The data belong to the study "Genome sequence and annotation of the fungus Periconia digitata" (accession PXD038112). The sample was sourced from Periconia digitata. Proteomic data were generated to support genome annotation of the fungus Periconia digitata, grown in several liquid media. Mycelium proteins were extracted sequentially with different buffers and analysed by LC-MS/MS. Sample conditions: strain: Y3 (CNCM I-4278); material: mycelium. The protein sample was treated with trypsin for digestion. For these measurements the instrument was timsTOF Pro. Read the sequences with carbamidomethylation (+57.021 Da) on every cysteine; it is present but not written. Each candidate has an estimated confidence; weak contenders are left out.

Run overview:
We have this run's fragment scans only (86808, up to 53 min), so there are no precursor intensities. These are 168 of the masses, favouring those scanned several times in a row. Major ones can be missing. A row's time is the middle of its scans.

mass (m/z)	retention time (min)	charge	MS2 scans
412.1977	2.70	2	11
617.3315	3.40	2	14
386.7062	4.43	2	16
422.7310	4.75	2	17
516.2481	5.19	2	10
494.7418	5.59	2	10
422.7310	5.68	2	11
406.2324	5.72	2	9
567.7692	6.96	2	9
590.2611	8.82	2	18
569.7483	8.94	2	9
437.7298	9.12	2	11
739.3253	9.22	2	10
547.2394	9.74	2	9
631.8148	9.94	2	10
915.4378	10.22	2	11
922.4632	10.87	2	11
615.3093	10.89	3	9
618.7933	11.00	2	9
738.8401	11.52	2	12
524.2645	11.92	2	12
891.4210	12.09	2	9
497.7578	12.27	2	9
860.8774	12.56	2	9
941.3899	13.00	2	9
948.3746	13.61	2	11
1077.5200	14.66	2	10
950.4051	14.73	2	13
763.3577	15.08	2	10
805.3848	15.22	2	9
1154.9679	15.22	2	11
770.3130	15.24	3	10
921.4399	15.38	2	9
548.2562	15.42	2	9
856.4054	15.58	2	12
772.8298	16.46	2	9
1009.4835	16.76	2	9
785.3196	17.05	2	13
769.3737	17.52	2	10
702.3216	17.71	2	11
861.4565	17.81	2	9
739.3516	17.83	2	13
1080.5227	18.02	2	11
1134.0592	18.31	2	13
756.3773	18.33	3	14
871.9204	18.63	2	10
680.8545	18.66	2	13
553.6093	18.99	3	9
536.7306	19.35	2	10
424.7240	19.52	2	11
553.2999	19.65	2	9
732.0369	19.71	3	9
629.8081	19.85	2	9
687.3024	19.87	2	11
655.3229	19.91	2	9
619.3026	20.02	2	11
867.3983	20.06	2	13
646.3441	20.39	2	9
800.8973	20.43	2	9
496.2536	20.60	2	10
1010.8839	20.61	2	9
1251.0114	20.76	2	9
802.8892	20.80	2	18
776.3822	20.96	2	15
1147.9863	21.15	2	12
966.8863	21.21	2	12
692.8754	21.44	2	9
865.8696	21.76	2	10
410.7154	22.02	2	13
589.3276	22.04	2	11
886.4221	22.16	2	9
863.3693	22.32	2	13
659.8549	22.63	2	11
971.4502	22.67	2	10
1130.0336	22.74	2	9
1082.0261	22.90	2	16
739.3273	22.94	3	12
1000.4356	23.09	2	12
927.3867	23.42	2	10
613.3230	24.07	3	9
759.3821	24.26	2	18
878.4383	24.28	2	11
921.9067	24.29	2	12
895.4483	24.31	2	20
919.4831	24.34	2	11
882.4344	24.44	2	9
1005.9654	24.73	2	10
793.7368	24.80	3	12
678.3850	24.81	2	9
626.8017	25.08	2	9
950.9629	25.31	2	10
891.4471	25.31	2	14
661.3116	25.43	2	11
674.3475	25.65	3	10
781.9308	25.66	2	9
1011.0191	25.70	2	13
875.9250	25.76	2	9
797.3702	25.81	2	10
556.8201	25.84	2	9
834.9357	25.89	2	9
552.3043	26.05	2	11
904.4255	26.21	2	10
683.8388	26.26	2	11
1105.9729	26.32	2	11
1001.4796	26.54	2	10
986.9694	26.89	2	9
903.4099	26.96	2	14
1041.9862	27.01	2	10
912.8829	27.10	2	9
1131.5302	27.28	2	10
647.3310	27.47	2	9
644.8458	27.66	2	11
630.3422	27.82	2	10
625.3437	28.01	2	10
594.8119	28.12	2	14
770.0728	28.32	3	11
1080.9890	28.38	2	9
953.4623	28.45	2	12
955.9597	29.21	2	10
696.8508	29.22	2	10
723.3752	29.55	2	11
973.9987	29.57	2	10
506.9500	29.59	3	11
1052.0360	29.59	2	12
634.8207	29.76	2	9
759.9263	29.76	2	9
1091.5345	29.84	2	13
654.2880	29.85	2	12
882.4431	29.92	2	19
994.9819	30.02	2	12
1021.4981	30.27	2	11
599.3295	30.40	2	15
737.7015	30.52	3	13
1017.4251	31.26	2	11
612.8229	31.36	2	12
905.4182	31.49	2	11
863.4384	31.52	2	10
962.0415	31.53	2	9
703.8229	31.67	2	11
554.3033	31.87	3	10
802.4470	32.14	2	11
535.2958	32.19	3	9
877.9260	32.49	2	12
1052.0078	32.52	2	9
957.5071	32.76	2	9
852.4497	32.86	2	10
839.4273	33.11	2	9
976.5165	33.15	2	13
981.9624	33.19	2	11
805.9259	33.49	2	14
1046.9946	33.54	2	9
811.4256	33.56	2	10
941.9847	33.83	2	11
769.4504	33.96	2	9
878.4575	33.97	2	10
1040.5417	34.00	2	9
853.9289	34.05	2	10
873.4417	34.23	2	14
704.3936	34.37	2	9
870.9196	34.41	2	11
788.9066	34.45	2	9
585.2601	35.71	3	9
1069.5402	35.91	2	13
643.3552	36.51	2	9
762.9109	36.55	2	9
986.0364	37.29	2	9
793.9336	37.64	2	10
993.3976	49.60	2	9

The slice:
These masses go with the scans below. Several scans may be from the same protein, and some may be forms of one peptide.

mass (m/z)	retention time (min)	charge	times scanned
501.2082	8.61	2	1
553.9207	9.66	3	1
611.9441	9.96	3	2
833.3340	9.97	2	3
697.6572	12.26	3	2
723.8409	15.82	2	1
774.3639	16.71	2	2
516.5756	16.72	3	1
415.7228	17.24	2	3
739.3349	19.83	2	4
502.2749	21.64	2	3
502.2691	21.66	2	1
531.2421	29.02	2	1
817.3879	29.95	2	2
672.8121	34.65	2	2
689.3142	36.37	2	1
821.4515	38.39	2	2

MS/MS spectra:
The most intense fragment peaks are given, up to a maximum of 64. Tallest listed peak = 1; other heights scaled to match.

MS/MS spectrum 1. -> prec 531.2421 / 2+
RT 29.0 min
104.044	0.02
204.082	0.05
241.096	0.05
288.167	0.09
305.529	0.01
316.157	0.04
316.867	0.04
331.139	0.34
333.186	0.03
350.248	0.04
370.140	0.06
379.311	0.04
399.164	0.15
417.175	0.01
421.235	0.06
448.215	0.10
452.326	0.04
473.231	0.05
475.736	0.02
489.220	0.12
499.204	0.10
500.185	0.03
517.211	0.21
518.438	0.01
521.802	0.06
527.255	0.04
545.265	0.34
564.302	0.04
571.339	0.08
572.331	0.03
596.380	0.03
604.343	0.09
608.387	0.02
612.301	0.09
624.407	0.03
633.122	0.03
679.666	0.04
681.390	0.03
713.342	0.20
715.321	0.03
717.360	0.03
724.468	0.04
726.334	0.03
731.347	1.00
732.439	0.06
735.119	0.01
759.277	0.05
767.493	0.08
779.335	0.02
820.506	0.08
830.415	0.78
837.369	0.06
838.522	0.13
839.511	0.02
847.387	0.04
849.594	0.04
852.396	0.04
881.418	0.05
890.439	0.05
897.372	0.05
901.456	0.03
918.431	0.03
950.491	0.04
Peptide candidates:
#1 CAVWPDWK, probability 99%
From: Ferric oxidoreductase domain-containing protein (PDIGIT_LOCUS2291, A0A9W4XQR3)
Labelled peaks: y5 (731.347); y6 (830.415); b3 (331.139); y4 (545.265); b4 (517.211); y5-H2O (713.342); WPD internal (399.164); a4 (489.220); y3 (448.215); b4-H2O (499.204); b7-H2O (897.372); a2 (204.082); y2-NH3 (316.157); y4-H2O (527.255); y2 (333.186); y7 (901.456)

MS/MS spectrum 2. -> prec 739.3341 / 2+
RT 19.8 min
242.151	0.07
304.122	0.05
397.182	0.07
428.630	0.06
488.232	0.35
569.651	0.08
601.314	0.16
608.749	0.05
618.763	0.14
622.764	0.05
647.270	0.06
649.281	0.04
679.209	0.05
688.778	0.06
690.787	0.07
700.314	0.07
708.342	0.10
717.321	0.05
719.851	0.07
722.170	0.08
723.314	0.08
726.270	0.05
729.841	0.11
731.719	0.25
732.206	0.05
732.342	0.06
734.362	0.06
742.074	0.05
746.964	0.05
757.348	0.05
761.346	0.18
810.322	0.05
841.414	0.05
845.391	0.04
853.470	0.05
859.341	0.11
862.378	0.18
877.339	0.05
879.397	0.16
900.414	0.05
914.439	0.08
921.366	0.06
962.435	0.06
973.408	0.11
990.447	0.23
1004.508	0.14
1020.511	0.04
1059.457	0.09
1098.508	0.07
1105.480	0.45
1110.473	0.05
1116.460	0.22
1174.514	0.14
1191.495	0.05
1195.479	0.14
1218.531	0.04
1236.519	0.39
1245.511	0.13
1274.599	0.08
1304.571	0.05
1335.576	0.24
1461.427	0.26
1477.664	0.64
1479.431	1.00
Peptide candidates:
#1 AAVMN[Deamidated]QTCLPDEK, probability 99%
From: Ferric oxidoreductase domain-containing protein (PDIGIT_LOCUS2291, A0A9W4XQR3)
Labelled peaks: prec (1477.664); y9 (1105.480); y10 (1236.519); y4 (488.232); y11 (1335.576); b9 (990.447); y6 (761.346); y5 (601.314); y10²⁺ (618.763); b8-H2O (859.341); b9-NH3 (973.408); b3 (242.151); a9 (962.435); b7 (717.321); b8 (877.339)

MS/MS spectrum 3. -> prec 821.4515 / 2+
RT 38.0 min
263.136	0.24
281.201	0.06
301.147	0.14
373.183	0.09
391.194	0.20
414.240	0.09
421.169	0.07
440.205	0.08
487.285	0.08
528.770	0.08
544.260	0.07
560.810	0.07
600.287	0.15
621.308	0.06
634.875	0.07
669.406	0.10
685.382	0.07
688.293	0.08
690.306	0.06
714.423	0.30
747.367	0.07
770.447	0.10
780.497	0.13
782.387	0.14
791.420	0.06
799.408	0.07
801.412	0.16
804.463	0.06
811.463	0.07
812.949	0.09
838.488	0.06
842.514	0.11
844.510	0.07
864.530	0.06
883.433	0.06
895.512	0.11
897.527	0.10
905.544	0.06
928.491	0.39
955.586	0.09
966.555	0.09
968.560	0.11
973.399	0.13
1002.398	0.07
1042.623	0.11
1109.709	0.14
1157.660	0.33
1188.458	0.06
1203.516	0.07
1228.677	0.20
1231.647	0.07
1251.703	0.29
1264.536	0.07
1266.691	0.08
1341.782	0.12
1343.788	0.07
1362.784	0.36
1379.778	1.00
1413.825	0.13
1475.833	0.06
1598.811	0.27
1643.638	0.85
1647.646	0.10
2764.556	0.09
Peptide candidates:
#1 TQALADSIKPLIQPF, probability 99%
From: Ferric oxidoreductase domain-containing protein (PDIGIT_LOCUS2291, A0A9W4XQR3)
Labelled peaks: b13 (1379.778); b9 (928.491); b13-NH3 (1362.784); y10 (1157.660); y6 (714.423); b12 (1251.703); y2 (263.136); y11 (1228.677); y3 (391.194); b6 (600.287); b8-H2O (782.387); b3 (301.147); y12 (1341.782); y9 (1042.623); y7 (842.514); b4 (414.240); y8 (955.586); y3-H2O (373.183); prec-NH3²⁺ (812.949); b11-H2O²⁺ (560.810)

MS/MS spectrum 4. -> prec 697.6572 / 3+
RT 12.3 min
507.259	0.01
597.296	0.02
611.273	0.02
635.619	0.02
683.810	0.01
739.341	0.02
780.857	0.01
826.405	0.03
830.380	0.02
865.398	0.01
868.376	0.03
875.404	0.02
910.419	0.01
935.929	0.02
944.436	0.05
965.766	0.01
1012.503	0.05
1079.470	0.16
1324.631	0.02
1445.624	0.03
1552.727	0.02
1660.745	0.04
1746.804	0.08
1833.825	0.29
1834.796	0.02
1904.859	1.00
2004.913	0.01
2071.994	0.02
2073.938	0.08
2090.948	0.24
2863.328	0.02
Peptide candidates:
#1 SVASSTIHTQPNEQAYSDR, probability 99%
From: Ferric oxidoreductase domain-containing protein (PDIGIT_LOCUS2291, A0A9W4XQR3)
Labelled peaks: y17 (1904.859); y16 (1833.825); y9 (1079.470); y15 (1746.804); y17-NH3²⁺ (944.436); b10 (1012.503); y12 (1445.624); y7 (868.376); y5 (611.273); y6 (739.341); y14²⁺ (830.380); y15-NH3²⁺ (865.398)

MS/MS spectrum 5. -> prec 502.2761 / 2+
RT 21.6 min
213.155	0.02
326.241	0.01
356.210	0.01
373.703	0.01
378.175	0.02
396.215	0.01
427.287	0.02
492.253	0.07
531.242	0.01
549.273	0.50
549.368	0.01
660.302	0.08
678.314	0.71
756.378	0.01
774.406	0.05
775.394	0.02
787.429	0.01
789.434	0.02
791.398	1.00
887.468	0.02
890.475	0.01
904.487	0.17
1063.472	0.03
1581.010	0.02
Peptide candidates:
#1 VLIEGPYGR, probability 99%
From: Ferric oxidoreductase domain-containing protein (PDIGIT_LOCUS2291, A0A9W4XQR3)
Labelled peaks: y7 (791.398); y6 (678.314); y5 (549.273); y8 (904.487); y6-H2O (660.302); y4 (492.253); y3-NH3 (378.175); b2 (213.155); b3 (326.241)

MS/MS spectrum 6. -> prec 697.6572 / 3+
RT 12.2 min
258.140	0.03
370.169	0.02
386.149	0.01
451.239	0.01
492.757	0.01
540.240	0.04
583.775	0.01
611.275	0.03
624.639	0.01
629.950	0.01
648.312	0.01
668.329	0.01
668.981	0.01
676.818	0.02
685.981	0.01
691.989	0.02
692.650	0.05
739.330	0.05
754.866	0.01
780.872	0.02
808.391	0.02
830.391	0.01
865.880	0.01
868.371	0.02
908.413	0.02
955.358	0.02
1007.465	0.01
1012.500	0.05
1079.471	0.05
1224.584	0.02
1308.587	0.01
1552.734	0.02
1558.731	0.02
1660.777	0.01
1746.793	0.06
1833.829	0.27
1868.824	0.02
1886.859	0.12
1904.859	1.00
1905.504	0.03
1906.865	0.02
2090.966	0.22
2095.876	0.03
The same precursor as scan 4 and at about the same time. Recurring here: scan 4's y5, y6, y7, y9, y14²⁺, y15, y16 and y17.
Peptide candidates:
#1 SVASSTIHTQPNEQAYSDR, probability 99%
From: Ferric oxidoreductase domain-containing protein (PDIGIT_LOCUS2291, A0A9W4XQR3)
Labelled peaks: y17 (1904.859); y16 (1833.829); prec (2090.966); y17-H2O (1886.859); y15 (1746.793); y9 (1079.471); y6 (739.330); b10 (1012.500); y4 (540.240); y5 (611.275); b3 (258.140); prec-NH3³⁺ (691.989); y7 (868.371); b13²⁺ (676.818); y6²⁺ (370.169); y13 (1558.731); y16-H2O²⁺ (908.413); y11 (1308.587); y14²⁺ (830.391)

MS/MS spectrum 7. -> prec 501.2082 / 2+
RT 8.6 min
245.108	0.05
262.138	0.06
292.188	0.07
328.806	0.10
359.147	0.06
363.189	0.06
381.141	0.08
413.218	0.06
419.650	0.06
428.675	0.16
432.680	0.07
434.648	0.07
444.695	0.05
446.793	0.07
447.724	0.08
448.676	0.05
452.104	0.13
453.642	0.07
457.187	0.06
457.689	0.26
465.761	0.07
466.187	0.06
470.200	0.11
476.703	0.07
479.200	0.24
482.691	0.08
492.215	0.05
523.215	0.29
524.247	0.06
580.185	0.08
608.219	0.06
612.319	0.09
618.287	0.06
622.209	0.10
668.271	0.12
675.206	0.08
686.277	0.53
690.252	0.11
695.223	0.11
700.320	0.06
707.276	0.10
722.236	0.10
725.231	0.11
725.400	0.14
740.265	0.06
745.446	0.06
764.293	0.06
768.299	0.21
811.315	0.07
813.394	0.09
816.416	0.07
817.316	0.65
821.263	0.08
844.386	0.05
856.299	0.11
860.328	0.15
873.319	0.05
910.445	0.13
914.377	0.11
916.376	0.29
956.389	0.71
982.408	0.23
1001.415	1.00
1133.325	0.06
Peptide candidates:
#1 SPMYCTDK, probability 99%
From: Ferric oxidoreductase domain-containing protein (PDIGIT_LOCUS2291, A0A9W4XQR3)
Labelled peaks: y6 (817.316); y5 (686.277); y4 (523.215); y7²⁺ (457.689); y5-H2O (668.271); y7 (914.377); y2 (262.138); b6 (740.265); y3 (363.189)

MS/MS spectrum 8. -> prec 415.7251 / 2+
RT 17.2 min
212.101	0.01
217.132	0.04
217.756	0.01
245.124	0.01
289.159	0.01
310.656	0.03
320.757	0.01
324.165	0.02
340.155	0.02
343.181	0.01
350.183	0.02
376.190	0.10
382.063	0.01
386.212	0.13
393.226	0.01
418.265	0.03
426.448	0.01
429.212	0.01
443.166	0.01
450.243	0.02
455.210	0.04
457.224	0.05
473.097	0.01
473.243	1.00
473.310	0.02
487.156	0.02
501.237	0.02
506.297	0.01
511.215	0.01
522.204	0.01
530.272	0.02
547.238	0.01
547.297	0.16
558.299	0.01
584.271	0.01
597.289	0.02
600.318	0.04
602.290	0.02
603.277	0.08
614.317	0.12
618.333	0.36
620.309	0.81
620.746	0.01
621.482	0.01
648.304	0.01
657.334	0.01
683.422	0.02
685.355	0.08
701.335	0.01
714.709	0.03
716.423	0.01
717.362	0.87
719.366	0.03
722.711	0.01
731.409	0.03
Peptide candidates:
#1 LPFPSNR, probability 99%
From: Ferric oxidoreductase domain-containing protein (PDIGIT_LOCUS2291, A0A9W4XQR3)
Labelled peaks: y4 (473.243); y6 (717.362); y5 (620.309); y3 (376.190); y5-NH3 (603.277); PF-CO internal (217.132); y5²⁺ (310.656); y6-H2O²⁺ (350.183); PF internal (245.124); y2 (289.159); PFPS internal (429.212)

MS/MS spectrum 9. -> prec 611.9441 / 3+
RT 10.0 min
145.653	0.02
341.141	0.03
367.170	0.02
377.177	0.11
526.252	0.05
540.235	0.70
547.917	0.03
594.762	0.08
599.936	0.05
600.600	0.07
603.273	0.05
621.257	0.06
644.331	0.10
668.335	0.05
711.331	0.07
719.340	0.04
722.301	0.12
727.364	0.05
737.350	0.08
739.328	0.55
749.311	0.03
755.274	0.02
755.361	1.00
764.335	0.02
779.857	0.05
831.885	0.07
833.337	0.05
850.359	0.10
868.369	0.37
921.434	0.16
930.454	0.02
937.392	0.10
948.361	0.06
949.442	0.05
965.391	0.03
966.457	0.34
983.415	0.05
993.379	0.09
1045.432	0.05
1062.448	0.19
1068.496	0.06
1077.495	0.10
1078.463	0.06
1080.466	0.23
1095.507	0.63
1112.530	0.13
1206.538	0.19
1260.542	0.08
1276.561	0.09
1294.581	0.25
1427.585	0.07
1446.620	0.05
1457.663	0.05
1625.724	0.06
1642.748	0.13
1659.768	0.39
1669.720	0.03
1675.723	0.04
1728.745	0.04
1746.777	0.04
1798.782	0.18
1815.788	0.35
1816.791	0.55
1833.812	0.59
Compared with scan 4, this peptide measures about 257.14 Da lighter. Shared peaks include that scan's y6, y7 and y15. Shifted by that mass: scan 4's b10 to 755.361 (b7 here).
Peptide candidates:
#1 SSTIHTQPNEQAYSDR, probability 99%
From: Ferric oxidoreductase domain-containing protein (PDIGIT_LOCUS2291, A0A9W4XQR3)
Labelled peaks: b7 (755.361); y4 (540.235); b10 (1095.507); prec (1833.812); y6 (739.328); y14 (1659.768); y7 (868.369); b9 (966.457); b12 (1294.581); b11-NH3 (1206.538); y9-NH3 (1062.448); y14-NH3 (1642.748); y6-NH3 (722.301); y3 (377.177); b10-H2O (1077.495); y7-H2O (850.359); b12-H2O (1276.561); b7-H2O (737.350); b10-NH3 (1078.463); b13 (1457.663); b11-H2O²⁺ (603.273); b9-NH3 (949.442); b5 (526.252); a7 (727.364); y13²⁺ (779.857); y15 (1746.777); y15-H2O (1728.745); PNE internal (341.141); y8-NH3 (965.391); b14-NH3²⁺ (764.335); HTQ internal (367.170)

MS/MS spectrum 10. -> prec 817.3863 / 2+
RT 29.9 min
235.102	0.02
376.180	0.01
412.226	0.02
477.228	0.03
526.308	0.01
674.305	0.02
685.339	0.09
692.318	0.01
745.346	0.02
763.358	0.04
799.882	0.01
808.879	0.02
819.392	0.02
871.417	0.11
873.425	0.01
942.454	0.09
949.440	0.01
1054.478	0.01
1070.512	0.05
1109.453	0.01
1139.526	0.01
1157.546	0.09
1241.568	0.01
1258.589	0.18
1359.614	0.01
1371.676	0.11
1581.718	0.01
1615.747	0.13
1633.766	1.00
Peptide candidates:
#1 DFLTSQAWCLHQK, probability 99%
From: Ferric oxidoreductase domain-containing protein (PDIGIT_LOCUS2291, A0A9W4XQR3)
Labelled peaks: prec (1633.766); y10 (1258.589); y11 (1371.676); y6 (871.417); y5 (685.339); y7 (942.454); y9 (1157.546); y8 (1070.512); b7 (763.358); b4 (477.228); y3 (412.226); b7-H2O (745.346); prec-NH3²⁺ (808.879); b6-H2O (674.305); a2 (235.102); b8 (949.440); y10-NH3 (1241.568); b9 (1109.453); b6 (692.318); b3 (376.180); b11 (1359.614); y9-H2O (1139.526)

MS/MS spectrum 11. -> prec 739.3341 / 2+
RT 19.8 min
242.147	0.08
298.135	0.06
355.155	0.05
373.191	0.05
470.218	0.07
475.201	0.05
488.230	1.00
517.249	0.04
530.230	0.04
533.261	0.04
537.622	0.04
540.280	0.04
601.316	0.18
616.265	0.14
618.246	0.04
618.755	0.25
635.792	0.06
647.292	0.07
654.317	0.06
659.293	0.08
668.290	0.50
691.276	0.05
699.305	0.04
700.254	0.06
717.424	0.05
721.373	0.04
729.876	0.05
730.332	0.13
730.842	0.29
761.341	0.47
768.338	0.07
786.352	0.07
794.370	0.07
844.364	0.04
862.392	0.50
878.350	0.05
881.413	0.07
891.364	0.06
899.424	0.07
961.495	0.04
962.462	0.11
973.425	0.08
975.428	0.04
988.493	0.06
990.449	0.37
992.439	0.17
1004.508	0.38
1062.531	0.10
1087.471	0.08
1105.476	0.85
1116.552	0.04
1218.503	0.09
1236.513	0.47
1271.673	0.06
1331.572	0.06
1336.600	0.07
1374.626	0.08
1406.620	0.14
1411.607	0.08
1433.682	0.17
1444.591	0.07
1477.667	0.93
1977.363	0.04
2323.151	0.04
Same precursor as scan 2 and at about the same time. Recurring here: scan 2's b3, b9, y4, y5, y6, y9, y10 and y10²⁺.
Peptide candidates:
#1 AAVMN[Deamidated]QTCLPDEK, probability 99%
From: Ferric oxidoreductase domain-containing protein (PDIGIT_LOCUS2291, A0A9W4XQR3)
Labelled peaks: y4 (488.230); y9 (1105.476); y7 (862.392); y11²⁺ (668.290); y6 (761.341); y10 (1236.513); b9 (990.449); y10²⁺ (618.755); y5 (601.316); y12 (1406.620); b6 (616.265); prec-H2O²⁺ (730.332); y10-H2O (1218.503); b9-NH3 (973.425); b10 (1087.471); y11-H2O²⁺ (659.293); b3 (242.147); y4-H2O (470.218); b12 (1331.572); b4 (373.191); y7-H2O (844.364); b7-H2O (699.305)

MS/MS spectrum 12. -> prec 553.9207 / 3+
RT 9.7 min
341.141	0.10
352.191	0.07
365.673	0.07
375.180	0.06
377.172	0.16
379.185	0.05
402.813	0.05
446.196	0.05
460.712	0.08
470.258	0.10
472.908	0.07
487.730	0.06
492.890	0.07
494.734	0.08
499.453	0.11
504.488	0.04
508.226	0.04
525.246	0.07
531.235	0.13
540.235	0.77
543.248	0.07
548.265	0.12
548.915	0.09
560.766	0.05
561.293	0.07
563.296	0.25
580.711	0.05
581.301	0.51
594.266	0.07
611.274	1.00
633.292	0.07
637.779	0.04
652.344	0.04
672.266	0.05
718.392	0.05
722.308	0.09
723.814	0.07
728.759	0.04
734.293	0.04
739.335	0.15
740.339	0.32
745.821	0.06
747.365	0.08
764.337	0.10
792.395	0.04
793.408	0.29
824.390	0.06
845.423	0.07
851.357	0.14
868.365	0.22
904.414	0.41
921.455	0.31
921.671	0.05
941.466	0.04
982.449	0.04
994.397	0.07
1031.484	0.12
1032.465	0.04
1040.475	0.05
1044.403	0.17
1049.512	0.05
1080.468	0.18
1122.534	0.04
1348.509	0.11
Compared with scan 9, the neutral mass is about 174.07 Da lighter. Shared peaks include scan 9's y3, y4, y6 and y7. Shifted by that mass: that scan's b5 to 352.191 (b3 here), b7 to 581.301 (b5 here), b9 to 792.395 (b7 here), b10 to 921.455 (b8 here).
Peptide candidates:
#1 TIHTQPNEQAYSDR, probability 99%
From: Ferric oxidoreductase domain-containing protein (PDIGIT_LOCUS2291, A0A9W4XQR3)
Labelled peaks: y5 (611.274); y4 (540.235); b5 (581.301); b8-NH3 (904.414); b8 (921.455); b5-H2O (563.296); y7 (868.365); y3 (377.172); y6 (739.335); y7-NH3 (851.357); y9-H2O²⁺ (531.235); b9-H2O (1031.484); PNE internal (341.141); y6-NH3 (722.308); b11-H2O²⁺ (633.292); b3 (352.191); b9²⁺ (525.246); b9 (1049.512); b10²⁺ (560.766); b9-NH3 (1032.465); b7 (792.395)

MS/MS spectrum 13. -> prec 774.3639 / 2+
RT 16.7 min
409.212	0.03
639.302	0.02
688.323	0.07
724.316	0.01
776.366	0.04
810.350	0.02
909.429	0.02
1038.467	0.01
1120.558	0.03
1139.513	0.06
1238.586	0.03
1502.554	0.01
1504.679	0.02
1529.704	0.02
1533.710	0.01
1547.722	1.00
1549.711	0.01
Peptide candidates:
#1 TAHVTEVDDEYIR, probability 99%
From: Ferric oxidoreductase domain-containing protein (PDIGIT_LOCUS2291, A0A9W4XQR3)
Labelled peaks: prec (1547.722); y11²⁺ (688.323); y9 (1139.513); y10 (1238.586); b4 (409.212); y7 (909.429); y6 (810.350); b6 (639.302); y8 (1038.467)

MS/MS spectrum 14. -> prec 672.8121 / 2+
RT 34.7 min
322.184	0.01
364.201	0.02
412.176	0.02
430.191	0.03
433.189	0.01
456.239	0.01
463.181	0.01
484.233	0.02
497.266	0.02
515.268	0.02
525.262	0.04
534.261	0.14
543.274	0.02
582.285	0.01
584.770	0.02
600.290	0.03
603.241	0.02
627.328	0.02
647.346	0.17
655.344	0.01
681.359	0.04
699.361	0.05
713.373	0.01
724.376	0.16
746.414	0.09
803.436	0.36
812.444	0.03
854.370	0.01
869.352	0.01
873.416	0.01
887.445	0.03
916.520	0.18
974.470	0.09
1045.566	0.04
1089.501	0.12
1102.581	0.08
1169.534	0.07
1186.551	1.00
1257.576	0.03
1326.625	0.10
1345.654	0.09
Peptide candidates:
#1 SAPDSYPFFWK, probability 99%
From: Ferric oxidoreductase domain-containing protein (PDIGIT_LOCUS2291, A0A9W4XQR3)
Labelled peaks: y9 (1186.551); y5 (724.376); y8 (1089.501); y7 (974.470); y9-NH3 (1169.534); y10 (1257.576); y6 (887.445); y9-H2O²⁺ (584.770); y4 (627.328); b6-H2O (603.241); PDSY internal (463.181)
Apparently also in the isolation window: GSVGELGVLPDFR (2+), giving y2 (322.184); b5 (430.191); y4 (534.261); b6 (543.274); y5 (647.346); b8 (699.361); y6 (746.414); y7 (803.436); b9 (812.444); y8 (916.520); y9 (1045.566); y10 (1102.581)

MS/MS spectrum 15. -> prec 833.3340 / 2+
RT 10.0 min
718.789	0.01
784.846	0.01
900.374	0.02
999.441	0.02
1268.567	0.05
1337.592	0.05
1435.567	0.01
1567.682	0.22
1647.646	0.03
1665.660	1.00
Peptide candidates:
#1 TES[Phospho]PTAVNDHEETR, probability 85%
From: Ferric oxidoreductase domain-containing protein (PDIGIT_LOCUS2291, A0A9W4XQR3)
Labelled peaks: y11 (1268.567); y12-H3PO4 (1337.592); y8 (999.441); y7 (900.374); y12 (1435.567)

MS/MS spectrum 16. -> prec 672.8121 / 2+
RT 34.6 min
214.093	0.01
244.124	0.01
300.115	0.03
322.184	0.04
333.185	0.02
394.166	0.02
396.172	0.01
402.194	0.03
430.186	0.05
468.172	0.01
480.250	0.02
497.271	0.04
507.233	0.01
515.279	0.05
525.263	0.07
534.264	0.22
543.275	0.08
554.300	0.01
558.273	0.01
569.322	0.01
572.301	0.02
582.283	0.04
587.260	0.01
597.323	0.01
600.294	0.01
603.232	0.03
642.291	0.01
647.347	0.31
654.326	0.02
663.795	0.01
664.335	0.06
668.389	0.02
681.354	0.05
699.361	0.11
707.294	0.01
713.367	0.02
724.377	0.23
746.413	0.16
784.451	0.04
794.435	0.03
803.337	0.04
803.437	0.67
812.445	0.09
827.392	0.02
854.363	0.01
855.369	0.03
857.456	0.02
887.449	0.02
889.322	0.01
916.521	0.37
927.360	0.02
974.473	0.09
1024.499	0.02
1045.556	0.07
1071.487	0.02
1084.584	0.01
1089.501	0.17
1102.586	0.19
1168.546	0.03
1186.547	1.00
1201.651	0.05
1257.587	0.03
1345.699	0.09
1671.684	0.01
The same precursor as scan 14 and at about the same time. The peaks in common include that scan's y5, y6, y7, y8, y9 and y10.
Peptide candidates:
#1 SAPDSYPFFWK, probability 99%
From: Ferric oxidoreductase domain-containing protein (PDIGIT_LOCUS2291, A0A9W4XQR3)
Labelled peaks: y9 (1186.547); y5 (724.377); y8 (1089.501); y7 (974.473); y9-H2O (1168.546); y10 (1257.587); PDS internal (300.115); b6-H2O (603.232); y8-H2O (1071.487); y6 (887.449)
Apparently also in the isolation window: GSVGELGVLPDFR (2+), giving y2 (322.184); y4 (534.264); b6 (543.275); b7 (600.294); y5 (647.347); b8 (699.361); y6 (746.413); y7 (803.437); b9 (812.445); y8 (916.521); y9 (1045.556); y10 (1102.586); y11 (1201.651)

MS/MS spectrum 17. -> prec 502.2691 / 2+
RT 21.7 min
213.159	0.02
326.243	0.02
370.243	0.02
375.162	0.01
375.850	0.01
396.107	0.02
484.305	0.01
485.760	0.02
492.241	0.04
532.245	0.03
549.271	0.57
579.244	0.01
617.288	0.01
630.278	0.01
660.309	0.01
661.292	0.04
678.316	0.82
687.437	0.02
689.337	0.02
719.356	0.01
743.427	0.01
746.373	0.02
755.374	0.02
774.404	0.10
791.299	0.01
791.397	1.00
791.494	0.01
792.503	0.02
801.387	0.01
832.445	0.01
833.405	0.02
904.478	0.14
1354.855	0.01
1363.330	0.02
The same precursor as scan 5 and at about the same time. Shared peaks include scan 5's b2, b3, y5, y6, y7 and y8.
Peptide candidates:
#1 VLIEGPYGR, probability 90%
From: Ferric oxidoreductase domain-containing protein (PDIGIT_LOCUS2291, A0A9W4XQR3)
Labelled peaks: y7 (791.397); y6 (678.316); y5 (549.271); y8 (904.478); y6-NH3 (661.292); y5-NH3 (532.245); b3 (326.243); b2 (213.159); y6-H2O (660.309); GPYG internal (375.162)

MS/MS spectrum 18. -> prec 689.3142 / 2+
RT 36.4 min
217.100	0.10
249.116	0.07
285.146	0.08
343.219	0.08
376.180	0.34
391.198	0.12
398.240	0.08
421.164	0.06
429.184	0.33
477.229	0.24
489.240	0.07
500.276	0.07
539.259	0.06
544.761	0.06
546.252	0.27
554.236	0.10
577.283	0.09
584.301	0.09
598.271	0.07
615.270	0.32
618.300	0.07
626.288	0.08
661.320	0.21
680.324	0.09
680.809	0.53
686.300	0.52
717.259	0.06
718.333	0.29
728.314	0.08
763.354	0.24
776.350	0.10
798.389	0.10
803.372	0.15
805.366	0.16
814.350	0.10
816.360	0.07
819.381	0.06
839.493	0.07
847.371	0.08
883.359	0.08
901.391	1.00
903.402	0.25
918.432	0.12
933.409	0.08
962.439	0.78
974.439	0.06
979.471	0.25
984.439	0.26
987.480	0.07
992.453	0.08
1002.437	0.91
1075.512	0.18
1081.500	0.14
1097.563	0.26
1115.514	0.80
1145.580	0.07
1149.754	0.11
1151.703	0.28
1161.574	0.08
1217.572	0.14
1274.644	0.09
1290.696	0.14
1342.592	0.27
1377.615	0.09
Relative to scan 10, the neutral mass is about 256.14 Da lighter. Recurring here: that scan's b3, b4 and b7. Moved by the same mass: scan 10's y5 to 429.184 (y3 here), y6 to 615.270 (y4 here), y7 to 686.300 (y5 here), y8 to 814.350 (y6 here), y9 to 901.391 (y7 here).
Peptide candidates:
#1 DFLTSQAWCLH, probability 99%
From: Ferric oxidoreductase domain-containing protein (PDIGIT_LOCUS2291, A0A9W4XQR3)
Labelled peaks: y7 (901.391); y8 (1002.437); y9 (1115.514); y5 (686.300); b3 (376.180); y3 (429.184); y4 (615.270); b5-H2O (546.252); y8-H2O (984.439); b4 (477.229); b7 (763.354); y6 (814.350); prec (1377.615)

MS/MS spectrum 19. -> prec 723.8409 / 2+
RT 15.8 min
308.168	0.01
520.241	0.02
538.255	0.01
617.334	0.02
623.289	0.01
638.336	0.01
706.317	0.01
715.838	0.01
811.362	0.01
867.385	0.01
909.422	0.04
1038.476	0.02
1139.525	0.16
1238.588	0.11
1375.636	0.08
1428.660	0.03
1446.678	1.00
Against scan 13, this peptide measures about 101.05 Da lighter. Shared peaks include that scan's y7, y8, y9 and y10. Shifted by that mass: scan 13's b4 to 308.168 (b3 here), b6 to 538.255 (b5 here).
Peptide candidates:
#1 AHVTEVDDEYIR, probability 99%
From: Ferric oxidoreductase domain-containing protein (PDIGIT_LOCUS2291, A0A9W4XQR3)
Labelled peaks: prec (1446.678); y9 (1139.525); y10 (1238.588); y11 (1375.636); y7 (909.422); y8 (1038.476); b5-H2O (520.241); b3 (308.168); b8 (867.385); b5 (538.255)

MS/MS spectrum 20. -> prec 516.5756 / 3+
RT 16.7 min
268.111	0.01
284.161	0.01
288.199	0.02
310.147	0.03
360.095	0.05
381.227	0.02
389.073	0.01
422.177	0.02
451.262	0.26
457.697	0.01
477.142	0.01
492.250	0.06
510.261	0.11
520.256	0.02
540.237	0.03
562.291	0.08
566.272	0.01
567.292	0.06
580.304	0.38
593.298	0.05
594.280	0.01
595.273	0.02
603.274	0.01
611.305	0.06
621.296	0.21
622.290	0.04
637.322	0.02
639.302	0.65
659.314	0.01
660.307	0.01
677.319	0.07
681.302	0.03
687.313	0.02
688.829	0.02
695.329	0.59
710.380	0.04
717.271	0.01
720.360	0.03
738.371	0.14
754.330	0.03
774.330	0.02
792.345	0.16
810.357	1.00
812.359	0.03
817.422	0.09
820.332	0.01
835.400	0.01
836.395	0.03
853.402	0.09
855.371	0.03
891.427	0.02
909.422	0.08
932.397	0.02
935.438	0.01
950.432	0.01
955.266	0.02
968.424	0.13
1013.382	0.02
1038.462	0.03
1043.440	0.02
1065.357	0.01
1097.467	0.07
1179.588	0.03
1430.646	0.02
Same neutral mass as scan 13, in a different charge state and at about the same time. The peaks in common include scan 13's b6, y6, y7 and y8.
Peptide candidates:
#1 TAHVTEVDDEYIR, probability 99%
From: Ferric oxidoreductase domain-containing protein (PDIGIT_LOCUS2291, A0A9W4XQR3)
Labelled peaks: y6 (810.357); b6 (639.302); y5 (695.329); y4 (580.304); y3 (451.262); b6-H2O (621.296); y6-H2O (792.345); b7 (738.371); b9 (968.424); b5 (510.261); b8 (853.402); y7 (909.422); y4-H2O (562.291); y5-H2O (677.319); b10 (1097.467); b5-H2O (492.250); a6 (611.305); a7 (710.380); b3 (310.147); b10-H2O²⁺ (540.237); b7-H2O (720.360); y8 (1038.462); y2 (288.199); b12²⁺ (687.313)

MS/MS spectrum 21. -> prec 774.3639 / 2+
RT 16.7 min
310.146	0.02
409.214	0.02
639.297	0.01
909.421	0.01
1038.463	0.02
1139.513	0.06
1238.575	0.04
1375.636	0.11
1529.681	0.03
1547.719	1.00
The same precursor as scan 13 and at about the same time. Recurring here: that scan's b4, b6, y7, y8, y9 and y10.
Peptide candidates:
#1 TAHVTEVDDEYIR, probability 90%
From: Ferric oxidoreductase domain-containing protein (PDIGIT_LOCUS2291, A0A9W4XQR3)
Labelled peaks: prec (1547.719); y11 (1375.636); y9 (1139.513); y10 (1238.575); b4 (409.214); y8 (1038.463); b3 (310.146); y7 (909.421); b6 (639.297)

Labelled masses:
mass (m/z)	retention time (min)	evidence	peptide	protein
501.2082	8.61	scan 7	SPMYCTDK	Ferric oxidoreductase domain-containing protein (A0A9W4XQR3)
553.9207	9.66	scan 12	TIHTQPNEQAYSDR	Ferric oxidoreductase domain-containing protein (A0A9W4XQR3)
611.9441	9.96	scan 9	SSTIHTQPNEQAYSDR	Ferric oxidoreductase domain-containing protein (A0A9W4XQR3)
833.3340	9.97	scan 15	TES[Phospho]PTAVNDHEETR	Ferric oxidoreductase domain-containing protein (A0A9W4XQR3)
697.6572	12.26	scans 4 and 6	SVASSTIHTQPNEQAYSDR	Ferric oxidoreductase domain-containing protein (A0A9W4XQR3)
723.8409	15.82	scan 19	AHVTEVDDEYIR	Ferric oxidoreductase domain-containing protein (A0A9W4XQR3)
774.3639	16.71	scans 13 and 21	TAHVTEVDDEYIR	Ferric oxidoreductase domain-containing protein (A0A9W4XQR3)
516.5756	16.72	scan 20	TAHVTEVDDEYIR	Ferric oxidoreductase domain-containing protein (A0A9W4XQR3)
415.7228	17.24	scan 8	LPFPSNR	Ferric oxidoreductase domain-containing protein (A0A9W4XQR3)
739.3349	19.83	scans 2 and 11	AAVMN[Deamidated]QTCLPDEK	Ferric oxidoreductase domain-containing protein (A0A9W4XQR3)
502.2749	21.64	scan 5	VLIEGPYGR	Ferric oxidoreductase domain-containing protein (A0A9W4XQR3)
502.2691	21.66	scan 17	VLIEGPYGR	Ferric oxidoreductase domain-containing protein (A0A9W4XQR3)
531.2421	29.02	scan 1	CAVWPDWK	Ferric oxidoreductase domain-containing protein (A0A9W4XQR3)
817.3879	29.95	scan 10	DFLTSQAWCLHQK	Ferric oxidoreductase domain-containing protein (A0A9W4XQR3)
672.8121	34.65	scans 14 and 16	SAPDSYPFFWK	Ferric oxidoreductase domain-containing protein (A0A9W4XQR3)
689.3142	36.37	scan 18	DFLTSQAWCLH	Ferric oxidoreductase domain-containing protein (A0A9W4XQR3)
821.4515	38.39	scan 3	TQALADSIKPLIQPF	Ferric oxidoreductase domain-containing protein (A0A9W4XQR3)

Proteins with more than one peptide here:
- Scans 1, 2, 3, 4, 5, 6, 7, 8, 9, 10, 11, 12, 13, 14, 15, 16, 17, 18, 19, 20 and 21: 15 peptides of Ferric oxidoreductase domain-containing protein (PDIGIT_LOCUS2291, A0A9W4XQR3). These scans cover residues 52-59, 99-119, 160-172, 215-221, 277-287, 461-473, 501-533, 577-585 and 626-640 of its 699 residues.